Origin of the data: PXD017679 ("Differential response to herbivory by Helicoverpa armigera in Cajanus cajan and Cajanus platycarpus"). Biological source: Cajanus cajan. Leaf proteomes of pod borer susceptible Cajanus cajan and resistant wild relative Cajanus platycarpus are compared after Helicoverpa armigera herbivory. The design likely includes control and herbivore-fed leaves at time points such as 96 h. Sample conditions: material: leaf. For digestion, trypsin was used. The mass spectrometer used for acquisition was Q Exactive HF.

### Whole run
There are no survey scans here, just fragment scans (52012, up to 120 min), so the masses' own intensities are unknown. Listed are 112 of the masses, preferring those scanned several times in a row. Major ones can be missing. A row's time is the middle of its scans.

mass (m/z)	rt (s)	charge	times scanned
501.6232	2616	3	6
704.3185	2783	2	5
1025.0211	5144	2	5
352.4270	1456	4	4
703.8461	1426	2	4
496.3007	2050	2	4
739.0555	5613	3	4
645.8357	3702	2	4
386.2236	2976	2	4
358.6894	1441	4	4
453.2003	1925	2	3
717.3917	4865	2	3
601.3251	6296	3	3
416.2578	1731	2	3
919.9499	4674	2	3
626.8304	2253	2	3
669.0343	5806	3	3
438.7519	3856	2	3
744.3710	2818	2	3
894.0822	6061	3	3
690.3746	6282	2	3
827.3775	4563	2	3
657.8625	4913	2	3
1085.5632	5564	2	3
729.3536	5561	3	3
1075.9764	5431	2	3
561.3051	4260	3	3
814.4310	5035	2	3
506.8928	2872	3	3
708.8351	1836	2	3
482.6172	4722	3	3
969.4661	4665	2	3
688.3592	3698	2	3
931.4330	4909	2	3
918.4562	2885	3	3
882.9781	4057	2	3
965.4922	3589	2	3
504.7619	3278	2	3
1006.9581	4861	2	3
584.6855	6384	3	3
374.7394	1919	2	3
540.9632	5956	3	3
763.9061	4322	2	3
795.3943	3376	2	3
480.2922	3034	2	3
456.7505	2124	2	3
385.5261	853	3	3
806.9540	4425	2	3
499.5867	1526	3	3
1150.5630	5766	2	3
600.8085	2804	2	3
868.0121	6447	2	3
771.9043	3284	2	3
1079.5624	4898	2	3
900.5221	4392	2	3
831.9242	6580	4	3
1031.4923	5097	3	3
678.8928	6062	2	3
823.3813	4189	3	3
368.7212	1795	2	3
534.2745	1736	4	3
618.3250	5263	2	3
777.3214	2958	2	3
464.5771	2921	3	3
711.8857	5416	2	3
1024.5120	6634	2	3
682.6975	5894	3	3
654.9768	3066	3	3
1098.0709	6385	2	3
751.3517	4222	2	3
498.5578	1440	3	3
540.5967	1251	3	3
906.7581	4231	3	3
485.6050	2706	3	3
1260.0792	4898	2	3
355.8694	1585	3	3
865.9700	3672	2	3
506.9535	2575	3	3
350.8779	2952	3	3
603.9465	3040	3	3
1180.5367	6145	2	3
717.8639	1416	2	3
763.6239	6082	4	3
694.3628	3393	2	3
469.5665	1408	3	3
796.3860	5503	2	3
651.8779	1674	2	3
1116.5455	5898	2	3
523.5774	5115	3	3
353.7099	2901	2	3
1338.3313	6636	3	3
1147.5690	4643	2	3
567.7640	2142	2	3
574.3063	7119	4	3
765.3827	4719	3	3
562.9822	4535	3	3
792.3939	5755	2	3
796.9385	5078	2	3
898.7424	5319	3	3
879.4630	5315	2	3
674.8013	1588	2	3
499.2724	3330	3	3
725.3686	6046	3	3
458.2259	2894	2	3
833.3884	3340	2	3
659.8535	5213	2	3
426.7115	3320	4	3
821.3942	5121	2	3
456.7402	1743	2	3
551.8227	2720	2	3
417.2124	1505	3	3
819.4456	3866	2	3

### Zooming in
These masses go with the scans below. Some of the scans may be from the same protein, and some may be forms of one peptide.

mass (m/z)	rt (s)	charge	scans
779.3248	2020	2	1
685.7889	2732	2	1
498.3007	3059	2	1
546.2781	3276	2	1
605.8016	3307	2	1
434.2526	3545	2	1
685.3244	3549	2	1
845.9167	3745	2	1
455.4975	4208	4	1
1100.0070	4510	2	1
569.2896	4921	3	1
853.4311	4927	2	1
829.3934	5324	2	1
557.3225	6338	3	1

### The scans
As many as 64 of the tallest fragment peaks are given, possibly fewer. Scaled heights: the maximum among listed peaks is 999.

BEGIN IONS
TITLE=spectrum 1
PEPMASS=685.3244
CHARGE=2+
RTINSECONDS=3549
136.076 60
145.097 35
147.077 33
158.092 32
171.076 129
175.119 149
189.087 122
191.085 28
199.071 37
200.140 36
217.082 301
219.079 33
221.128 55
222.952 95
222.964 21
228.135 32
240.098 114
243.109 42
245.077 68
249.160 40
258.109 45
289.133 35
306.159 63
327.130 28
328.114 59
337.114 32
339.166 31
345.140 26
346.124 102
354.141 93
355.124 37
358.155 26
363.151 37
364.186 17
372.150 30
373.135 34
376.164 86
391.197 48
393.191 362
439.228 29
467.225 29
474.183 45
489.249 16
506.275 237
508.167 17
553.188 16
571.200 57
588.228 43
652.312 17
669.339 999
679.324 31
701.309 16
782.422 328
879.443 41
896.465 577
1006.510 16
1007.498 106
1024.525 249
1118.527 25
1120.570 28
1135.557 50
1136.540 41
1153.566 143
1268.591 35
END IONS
Best match: TDEQNIYISMR
Confidence: 99%
Source protein: Rieske domain-containing protein (KK1_025397, A0A151SCU8)
Interpreted peaks: 175.119: y1 | 306.159: y2 | 393.191: y3 | 506.275: y4 | 669.339: y5 | 782.422: y6 | 896.465: y7 | 1024.525: y8 | 1153.566: y9 | 1268.591: y10 | 217.082: b2 | 346.124: b3 | 474.183: b4 | 588.228: b5 | 701.309: b6 | 158.092: y1-NH3 | 289.133: y2-NH3 | 376.164: y3-NH3 | 489.249: y4-NH3 | 652.312: y5-NH3 | 879.443: y7-NH3 | 1006.510: y8-H2O | 1007.498: y8-NH3 | 1135.557: y9-H2O | 1136.540: y9-NH3 | 199.071: b2-H2O | 328.114: b3-H2O | 571.200: b5-NH3 | 189.087: a2 | 191.085: internal SM-CO | 200.140: internal NI-CO | 219.079: internal SM | 228.135: internal NI | 240.098: internal EQ-H2O | 243.109: internal QN | 245.077: internal DE | 258.109: internal EQ | 354.141: internal EQN-H2O | 355.124: internal DEQ-H2O | 364.186: internal YIS | 372.150: internal EQN | 373.135: internal DEQ | 391.197: internal NIY | 136.076: Imm-Y

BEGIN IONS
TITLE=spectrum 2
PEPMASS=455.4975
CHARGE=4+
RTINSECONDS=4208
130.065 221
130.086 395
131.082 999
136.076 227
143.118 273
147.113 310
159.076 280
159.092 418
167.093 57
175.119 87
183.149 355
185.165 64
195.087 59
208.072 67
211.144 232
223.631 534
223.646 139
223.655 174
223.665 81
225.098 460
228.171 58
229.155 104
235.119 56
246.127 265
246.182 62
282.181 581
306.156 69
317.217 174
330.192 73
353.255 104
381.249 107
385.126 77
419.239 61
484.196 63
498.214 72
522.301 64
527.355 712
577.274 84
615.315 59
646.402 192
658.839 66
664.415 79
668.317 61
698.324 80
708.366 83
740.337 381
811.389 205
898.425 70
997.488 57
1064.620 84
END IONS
Best match: SAVSHC[Carbamidomethyl]ITWLHPIAVK
Confidence: 90%
Source protein: 5'-nucleotidase surE (KK1_016297, A0A151T408)
Interpreted peaks: 147.113: y1 | 246.182: y2 | 317.217: y3 | 527.355: y5 | 664.415: y6 | 1064.620: y9 | 159.076: b2 | 130.086: y1-NH3 | 228.171: y2-H2O | 229.155: y2-NH3 | 131.082: a2 | 282.181: internal PIA | 381.249: internal PIAV | 385.126: internal SHC[Carbamidomethyl] | 419.239: internal HPIA | 484.196: internal VSHC[Carbamidomethyl] | 498.214: internal SHC[Carbamidomethyl]I | 159.092: Imm-W

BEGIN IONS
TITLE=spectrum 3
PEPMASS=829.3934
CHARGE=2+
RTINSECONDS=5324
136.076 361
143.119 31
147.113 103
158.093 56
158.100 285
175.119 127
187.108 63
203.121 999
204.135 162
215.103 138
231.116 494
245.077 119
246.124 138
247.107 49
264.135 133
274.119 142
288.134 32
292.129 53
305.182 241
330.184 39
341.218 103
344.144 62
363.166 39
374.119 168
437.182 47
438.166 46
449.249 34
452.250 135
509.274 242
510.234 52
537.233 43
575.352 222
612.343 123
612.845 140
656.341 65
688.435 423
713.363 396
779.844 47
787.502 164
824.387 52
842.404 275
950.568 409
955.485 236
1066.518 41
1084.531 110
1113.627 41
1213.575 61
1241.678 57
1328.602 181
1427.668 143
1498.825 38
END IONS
Best match: MVVDEELEGFGFTGK
Confidence: 99%
Source protein: Rieske domain-containing protein (KK1_025397, A0A151SCU8)
Interpreted peaks: 147.113: y1 | 204.135: y2 | 305.182: y3 | 452.250: y4 | 509.274: y5 | 656.341: y6 | 713.363: y7 | 842.404: y8 | 955.485: y9 | 1084.531: y10 | 1213.575: y11 | 1328.602: y12 | 1427.668: y13 | 231.116: b2 | 330.184: b3 | 187.108: y2-NH3 | 824.387: y8-H2O | 1066.518: y10-H2O | 203.121: a2 | 215.103: internal VD | 245.077: internal DE | 344.144: internal VDE | 363.166: internal GFTG | 374.119: internal DEE

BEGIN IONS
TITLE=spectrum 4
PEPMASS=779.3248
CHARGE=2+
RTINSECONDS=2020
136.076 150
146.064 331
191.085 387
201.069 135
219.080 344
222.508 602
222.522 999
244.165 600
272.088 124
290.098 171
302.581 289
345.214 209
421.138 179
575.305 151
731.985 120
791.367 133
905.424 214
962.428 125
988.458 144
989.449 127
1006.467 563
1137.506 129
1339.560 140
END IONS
Best match: MSSDMTNTDTETPK
Confidence: 99%
Source protein: 5'-nucleotidase surE (KK1_016297, A0A151T408)
Interpreted peaks: 244.165: y2 | 345.214: y3 | 575.305: y5 | 791.367: y7 | 905.424: y8 | 1006.467: y9 | 1137.506: y10 | 1339.560: y12 | 219.080: b2 | 421.138: b4 | 988.458: y9-H2O | 989.449: y9-NH3 | 201.069: b2-H2O | 191.085: a2 | 272.088: internal SSD-H2O | 290.098: internal SSD

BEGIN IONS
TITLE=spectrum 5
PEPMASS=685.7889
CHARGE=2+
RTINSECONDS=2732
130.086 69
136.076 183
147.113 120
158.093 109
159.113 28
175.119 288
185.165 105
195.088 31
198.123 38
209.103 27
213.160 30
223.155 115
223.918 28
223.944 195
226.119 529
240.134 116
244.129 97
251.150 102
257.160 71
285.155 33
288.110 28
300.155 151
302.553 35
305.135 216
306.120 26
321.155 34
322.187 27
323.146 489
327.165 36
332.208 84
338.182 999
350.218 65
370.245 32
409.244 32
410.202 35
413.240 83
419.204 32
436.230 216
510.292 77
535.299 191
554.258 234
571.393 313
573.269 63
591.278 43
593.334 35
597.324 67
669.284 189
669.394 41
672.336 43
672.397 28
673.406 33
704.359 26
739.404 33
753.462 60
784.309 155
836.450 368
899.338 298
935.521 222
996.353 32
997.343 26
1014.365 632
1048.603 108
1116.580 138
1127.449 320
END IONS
Best match: GSVLDDDDTDYR
Confidence: 99%
Source protein: 5'-nucleotidase surE (KK1_016297, A0A151T408)
Interpreted peaks: 175.119: y1 | 338.182: y2 | 554.258: y4 | 669.284: y5 | 784.309: y6 | 899.338: y7 | 1014.365: y8 | 1127.449: y9 | 244.129: b3 | 158.093: y1-NH3 | 321.155: y2-NH3 | 996.353: y8-H2O | 997.343: y8-NH3 | 226.119: b3-H2O | 185.165: internal VL-CO | 213.160: internal VL | 136.076: Imm-Y

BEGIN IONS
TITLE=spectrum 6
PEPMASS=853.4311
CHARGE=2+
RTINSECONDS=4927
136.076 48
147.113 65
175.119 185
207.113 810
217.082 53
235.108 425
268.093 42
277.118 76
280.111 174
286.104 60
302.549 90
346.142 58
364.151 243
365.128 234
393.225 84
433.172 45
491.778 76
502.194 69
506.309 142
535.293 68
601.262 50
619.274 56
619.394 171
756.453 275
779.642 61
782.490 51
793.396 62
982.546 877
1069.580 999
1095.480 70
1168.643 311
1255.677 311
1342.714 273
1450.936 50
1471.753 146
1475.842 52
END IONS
Best match: SFESSVSPEHLLFAR
Confidence: 99%
Source protein: 5'-nucleotidase surE (KK1_016297, A0A151T408)
Interpreted peaks: 175.119: y1 | 393.225: y3 | 506.309: y4 | 619.394: y5 | 756.453: y6 | 982.546: y8 | 491.778: y8^2 | 1069.580: y9 | 535.293: y9^2 | 1168.643: y10 | 1255.677: y11 | 1342.714: y12 | 1471.753: y13 | 235.108: b2 | 364.151: b3 | 346.142: b3-H2O | 433.172: b4-H2O | 619.274: b6-H2O | 207.113: a2 | 217.082: internal ES | 277.118: internal FE

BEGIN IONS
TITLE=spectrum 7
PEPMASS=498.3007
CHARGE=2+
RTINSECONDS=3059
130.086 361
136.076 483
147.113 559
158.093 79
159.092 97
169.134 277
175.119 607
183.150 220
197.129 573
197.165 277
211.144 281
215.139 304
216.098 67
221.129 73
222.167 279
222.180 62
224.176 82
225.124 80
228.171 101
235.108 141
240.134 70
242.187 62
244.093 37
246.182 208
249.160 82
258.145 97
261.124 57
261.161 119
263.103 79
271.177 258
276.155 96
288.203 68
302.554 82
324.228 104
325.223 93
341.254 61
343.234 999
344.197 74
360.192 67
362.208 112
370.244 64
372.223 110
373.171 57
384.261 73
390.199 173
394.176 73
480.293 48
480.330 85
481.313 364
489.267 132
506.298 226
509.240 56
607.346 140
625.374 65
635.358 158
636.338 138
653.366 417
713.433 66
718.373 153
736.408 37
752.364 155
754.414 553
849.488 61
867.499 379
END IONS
Best match: KLFTYPVK
Confidence: 99%
Source protein: Rieske domain-containing protein (KK1_025397, A0A151SCU8)
Interpreted peaks: 147.113: y1 | 246.182: y2 | 343.234: y3 | 506.298: y4 | 607.346: y5 | 754.414: y6 | 867.499: y7 | 242.187: b2 | 653.366: b5 | 849.488: b7 | 130.086: y1-NH3 | 228.171: y2-H2O | 325.223: y3-H2O | 489.267: y4-NH3 | 736.408: y6-H2O | 224.176: b2-H2O | 635.358: b5-H2O | 636.338: b5-NH3 | 625.374: a5 | 169.134: internal PV-CO | 197.129: internal PV | 261.124: internal YP | 261.161: internal LF | 344.197: internal LFT-H2O | 360.192: internal YPV | 362.208: internal LFT | 509.240: internal FTYP | 136.076: Imm-Y

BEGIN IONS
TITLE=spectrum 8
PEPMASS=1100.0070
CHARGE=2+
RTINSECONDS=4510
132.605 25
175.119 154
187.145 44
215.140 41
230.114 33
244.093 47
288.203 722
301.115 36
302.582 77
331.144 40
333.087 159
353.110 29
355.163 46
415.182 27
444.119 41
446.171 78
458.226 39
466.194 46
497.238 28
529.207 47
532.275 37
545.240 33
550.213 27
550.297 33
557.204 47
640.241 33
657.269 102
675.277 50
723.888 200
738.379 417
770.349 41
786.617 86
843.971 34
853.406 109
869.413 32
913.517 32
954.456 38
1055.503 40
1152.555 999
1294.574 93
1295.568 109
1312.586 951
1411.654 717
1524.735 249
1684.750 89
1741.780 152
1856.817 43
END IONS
Best match: LTQDGC[Carbamidomethyl]IVC[Carbamidomethyl]PTTDSTFDLR
Confidence: 99%
Source protein: Rieske domain-containing protein (KK1_025397, A0A151SCU8)
Interpreted peaks: 175.119: y1 | 288.203: y2 | 550.297: y4 | 738.379: y6 | 853.406: y7 | 954.456: y8 | 1055.503: y9 | 1152.555: y10 | 1312.586: y11 | 1411.654: y12 | 1524.735: y13 | 1741.780: y15 | 1856.817: y16 | 215.140: b2 | 458.226: b4 | 675.277: b6 | 1294.574: y11-H2O | 1295.568: y11-NH3 | 497.238: b5-H2O | 657.269: b6-H2O | 770.349: b7-H2O | 869.413: b8-H2O | 187.145: a2 | 230.114: internal TQ | 244.093: internal QD | 301.115: internal QDG | 331.144: internal GC[Carbamidomethyl]I | 333.087: internal DGC[Carbamidomethyl] | 415.182: internal PTTD | 446.171: internal DGC[Carbamidomethyl]I

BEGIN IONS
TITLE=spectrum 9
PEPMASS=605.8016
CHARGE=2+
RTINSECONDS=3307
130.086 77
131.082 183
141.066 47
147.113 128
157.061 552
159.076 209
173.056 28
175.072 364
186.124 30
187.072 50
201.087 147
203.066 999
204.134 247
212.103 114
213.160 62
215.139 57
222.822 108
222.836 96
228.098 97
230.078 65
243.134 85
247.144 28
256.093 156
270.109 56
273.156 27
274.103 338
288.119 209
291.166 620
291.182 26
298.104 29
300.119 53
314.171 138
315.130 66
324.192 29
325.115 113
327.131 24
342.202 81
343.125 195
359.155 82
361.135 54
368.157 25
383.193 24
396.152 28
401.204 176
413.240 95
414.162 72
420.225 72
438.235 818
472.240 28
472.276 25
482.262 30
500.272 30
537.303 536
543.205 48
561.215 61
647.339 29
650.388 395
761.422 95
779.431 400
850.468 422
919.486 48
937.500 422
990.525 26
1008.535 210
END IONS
Best match: SDASAEIVFSGK
Confidence: 99%
Source protein: Rieske domain-containing protein (KK1_025397, A0A151SCU8)
Interpreted peaks: 147.113: y1 | 204.134: y2 | 291.166: y3 | 438.235: y4 | 537.303: y5 | 650.388: y6 | 779.431: y7 | 850.468: y8 | 937.500: y9 | 1008.535: y10 | 203.066: b2 | 274.103: b3 | 361.135: b4 | 561.215: b6 | 130.086: y1-NH3 | 186.124: y2-H2O | 273.156: y3-H2O | 420.225: y4-H2O | 761.422: y7-H2O | 919.486: y9-H2O | 990.525: y10-H2O | 256.093: b3-H2O | 343.125: b4-H2O | 414.162: b5-H2O | 543.205: b6-H2O | 175.072: a2 | 131.082: internal AS-CO | 141.066: internal AS-H2O | 159.076: internal AS | 187.072: internal DA | 201.087: internal AE | 213.160: internal IV | 215.139: internal EI-CO | 243.134: internal EI | 247.144: internal VF | 270.109: internal SAE-H2O | 288.119: internal SAE | 314.171: internal AEI | 324.192: internal EIV-H2O | 342.202: internal EIV | 359.155: internal ASAE | 401.204: internal SAEI | 413.240: internal AEIV

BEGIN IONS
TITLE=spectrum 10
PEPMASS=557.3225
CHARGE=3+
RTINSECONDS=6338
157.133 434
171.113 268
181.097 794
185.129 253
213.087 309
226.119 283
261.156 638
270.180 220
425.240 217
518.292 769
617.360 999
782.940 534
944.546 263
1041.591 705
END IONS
Best match: ALFPTVPDLVVSGINK
Confidence: 90%
Source protein: 5'-nucleotidase surE (KK1_016297, A0A151T408)
Interpreted peaks: 261.156: y2 | 518.292: y5 | 617.360: y6 | 944.546: y9 | 1041.591: y10 | 185.129: b2 | 157.133: a2 | 171.113: internal GI | 213.087: internal PD | 425.240: internal VPDL

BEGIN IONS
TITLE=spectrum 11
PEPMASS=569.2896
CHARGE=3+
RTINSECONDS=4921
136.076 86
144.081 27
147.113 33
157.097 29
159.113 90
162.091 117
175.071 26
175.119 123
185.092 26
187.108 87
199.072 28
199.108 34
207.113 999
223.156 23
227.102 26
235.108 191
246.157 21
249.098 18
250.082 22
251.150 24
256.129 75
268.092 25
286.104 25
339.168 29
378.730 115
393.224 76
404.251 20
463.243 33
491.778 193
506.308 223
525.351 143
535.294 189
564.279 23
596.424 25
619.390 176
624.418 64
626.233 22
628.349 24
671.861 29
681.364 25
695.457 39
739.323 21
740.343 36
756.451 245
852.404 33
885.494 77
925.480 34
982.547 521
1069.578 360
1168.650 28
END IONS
Same neutral mass as scan 6, at another charge and at about the same time. The peaks in common include that scan's y4, y5, y6, y8, y8^2, y9, y9^2 and y10.
Best match: SFESSVSPEHLLFAR
Confidence: 99%
Source protein: 5'-nucleotidase surE (KK1_016297, A0A151T408)
Interpreted peaks: 175.119: y1 | 246.157: y2 | 393.224: y3 | 506.308: y4 | 619.390: y5 | 756.451: y6 | 378.730: y6^2 | 885.494: y7 | 982.547: y8 | 491.778: y8^2 | 1069.578: y9 | 535.294: y9^2 | 1168.650: y10 | 628.349: y11^2 | 671.861: y12^2 | 235.108: b2 | 207.113: a2 | 157.097: internal SP-CO | 159.113: internal SV-CO | 175.071: internal SS | 185.092: internal SP | 187.108: internal SV | 199.108: internal PE-CO | 223.156: internal HL-CO | 227.102: internal PE | 251.150: internal HL

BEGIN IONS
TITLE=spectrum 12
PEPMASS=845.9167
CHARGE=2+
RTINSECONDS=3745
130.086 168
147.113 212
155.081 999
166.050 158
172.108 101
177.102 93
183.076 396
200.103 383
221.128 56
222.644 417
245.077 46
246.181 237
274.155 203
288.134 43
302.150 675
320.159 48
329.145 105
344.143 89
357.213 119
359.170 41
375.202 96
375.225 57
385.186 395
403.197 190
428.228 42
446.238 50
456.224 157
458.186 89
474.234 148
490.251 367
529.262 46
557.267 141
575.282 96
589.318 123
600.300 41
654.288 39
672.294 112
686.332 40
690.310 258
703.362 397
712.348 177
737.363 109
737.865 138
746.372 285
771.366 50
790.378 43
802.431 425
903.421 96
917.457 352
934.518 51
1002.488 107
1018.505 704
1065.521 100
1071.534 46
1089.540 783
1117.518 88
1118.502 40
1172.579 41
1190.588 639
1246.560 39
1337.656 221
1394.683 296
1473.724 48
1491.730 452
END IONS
Best match: AQPGFTATDVNVDEVK
Confidence: 99%
Source protein: Rieske domain-containing protein (KK1_025397, A0A151SCU8)
Interpreted peaks: 147.113: y1 | 246.181: y2 | 375.225: y3 | 490.251: y4 | 589.318: y5 | 703.362: y6 | 802.431: y7 | 917.457: y8 | 1018.505: y9 | 1089.540: y10 | 1190.588: y11 | 1337.656: y12 | 1394.683: y13 | 1491.730: y14 | 746.372: y14^2 | 200.103: b2 | 130.086: y1-NH3 | 357.213: y3-H2O | 686.332: y6-NH3 | 1071.534: y10-H2O | 1172.579: y11-H2O | 1473.724: y14-H2O | 737.363: y14-H2O^2 | 183.076: b2-NH3 | 172.108: a2 | 155.081: internal PG | 245.077: internal DE | 302.150: internal PGF | 320.159: internal FTA | 329.145: internal DVN | 344.143: internal VDE | 403.197: internal PGFT | 458.186: internal NVDE | 474.234: internal PGFTA | 575.282: internal PGFTAT | 737.865: y14-H2O^2 isotope

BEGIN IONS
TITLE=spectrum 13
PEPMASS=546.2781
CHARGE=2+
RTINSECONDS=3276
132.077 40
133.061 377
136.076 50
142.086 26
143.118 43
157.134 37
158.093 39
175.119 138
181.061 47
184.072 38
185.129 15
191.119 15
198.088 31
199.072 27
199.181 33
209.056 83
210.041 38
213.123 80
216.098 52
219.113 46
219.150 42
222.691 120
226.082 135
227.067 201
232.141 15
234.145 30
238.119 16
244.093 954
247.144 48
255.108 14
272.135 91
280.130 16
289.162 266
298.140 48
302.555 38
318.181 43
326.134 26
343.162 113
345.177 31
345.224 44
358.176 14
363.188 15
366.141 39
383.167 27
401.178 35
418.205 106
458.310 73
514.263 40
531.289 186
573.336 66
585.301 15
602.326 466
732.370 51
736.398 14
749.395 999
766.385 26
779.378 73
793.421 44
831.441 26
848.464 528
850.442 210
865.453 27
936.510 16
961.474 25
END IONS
Best match: DQVFAIENR
Confidence: 99%
Source protein: Rieske domain-containing protein (KK1_025397, A0A151SCU8)
Interpreted peaks: 175.119: y1 | 289.162: y2 | 418.205: y3 | 531.289: y4 | 602.326: y5 | 749.395: y6 | 848.464: y7 | 244.093: b2 | 343.162: b3 | 158.093: y1-NH3 | 272.135: y2-NH3 | 401.178: y3-NH3 | 514.263: y4-NH3 | 585.301: y5-NH3 | 732.370: y6-NH3 | 831.441: y7-NH3 | 226.082: b2-H2O | 227.067: b2-NH3 | 326.134: b3-NH3 | 216.098: a2 | 157.134: internal AI-CO | 185.129: internal AI | 191.119: internal FA-CO | 219.113: internal FA | 219.150: internal VF-CO | 247.144: internal VF | 318.181: internal VFA

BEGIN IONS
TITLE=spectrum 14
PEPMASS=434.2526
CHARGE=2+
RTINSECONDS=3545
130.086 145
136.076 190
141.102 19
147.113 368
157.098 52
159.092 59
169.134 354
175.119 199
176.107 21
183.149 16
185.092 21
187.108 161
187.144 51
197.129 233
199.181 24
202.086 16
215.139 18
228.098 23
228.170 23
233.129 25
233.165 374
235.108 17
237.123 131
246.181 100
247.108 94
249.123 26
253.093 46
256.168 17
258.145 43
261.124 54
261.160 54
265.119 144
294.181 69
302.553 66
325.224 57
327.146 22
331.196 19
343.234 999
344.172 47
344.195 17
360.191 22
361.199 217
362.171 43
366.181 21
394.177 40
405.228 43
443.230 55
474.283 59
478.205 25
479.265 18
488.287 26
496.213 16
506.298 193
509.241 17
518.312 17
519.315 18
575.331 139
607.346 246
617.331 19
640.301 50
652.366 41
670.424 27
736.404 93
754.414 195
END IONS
Compared with scan 7, this peptide measures about 128.10 Da lighter. Shared peaks include scan 7's y1, y2, y3, y4, y5 and y6.
Best match: LFTYPVK
Confidence: 99%
Source protein: Rieske domain-containing protein (KK1_025397, A0A151SCU8)
Interpreted peaks: 147.113: y1 | 246.181: y2 | 343.234: y3 | 506.298: y4 | 607.346: y5 | 754.414: y6 | 261.160: b2 | 130.086: y1-NH3 | 228.170: y2-H2O | 325.224: y3-H2O | 488.287: y4-H2O | 736.404: y6-H2O | 344.195: b3-H2O | 233.165: a2 | 169.134: internal PV-CO | 197.129: internal PV | 233.129: internal YP-CO | 237.123: internal TY-CO | 247.108: internal TY-H2O | 249.123: internal FT | 261.124: internal YP | 265.119: internal TY | 360.191: internal YPV | 362.171: internal TYP | 509.241: internal FTYP | 136.076: Imm-Y

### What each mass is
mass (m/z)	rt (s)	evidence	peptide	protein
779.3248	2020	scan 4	MSSDMTNTDTETPK	5'-nucleotidase surE (A0A151T408)
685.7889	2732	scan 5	GSVLDDDDTDYR	5'-nucleotidase surE (A0A151T408)
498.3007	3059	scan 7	KLFTYPVK	Rieske domain-containing protein (A0A151SCU8)
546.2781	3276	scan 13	DQVFAIENR	Rieske domain-containing protein (A0A151SCU8)
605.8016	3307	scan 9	SDASAEIVFSGK	Rieske domain-containing protein (A0A151SCU8)
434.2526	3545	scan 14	LFTYPVK	Rieske domain-containing protein (A0A151SCU8)
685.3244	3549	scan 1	TDEQNIYISMR	Rieske domain-containing protein (A0A151SCU8)
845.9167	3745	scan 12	AQPGFTATDVNVDEVK	Rieske domain-containing protein (A0A151SCU8)
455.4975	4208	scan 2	SAVSHC[Carbamidomethyl]ITWLHPIAVK	5'-nucleotidase surE (A0A151T408)
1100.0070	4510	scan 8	LTQDGC[Carbamidomethyl]IVC[Carbamidomethyl]PTTDSTFDLR	Rieske domain-containing protein (A0A151SCU8)
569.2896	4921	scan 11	SFESSVSPEHLLFAR	5'-nucleotidase surE (A0A151T408)
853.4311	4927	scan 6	SFESSVSPEHLLFAR	5'-nucleotidase surE (A0A151T408)
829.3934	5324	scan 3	MVVDEELEGFGFTGK	Rieske domain-containing protein (A0A151SCU8)
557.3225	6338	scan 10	ALFPTVPDLVVSGINK	5'-nucleotidase surE (A0A151T408)

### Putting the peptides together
- Scans 1, 3, 7, 8, 9, 12, 13 and 14: 8 peptides of Rieske domain-containing protein (KK1_025397, A0A151SCU8). These scans cover residues 94-102, 118-136, 159-177 and 181-223 of its 268 residues.
- Scans 2, 4, 5, 6, 10 and 11: 5 peptides of 5'-nucleotidase surE (KK1_016297, A0A151T408). These scans cover residues 47-62, 89-104, 217-245 and 249-260 of its 301 residues.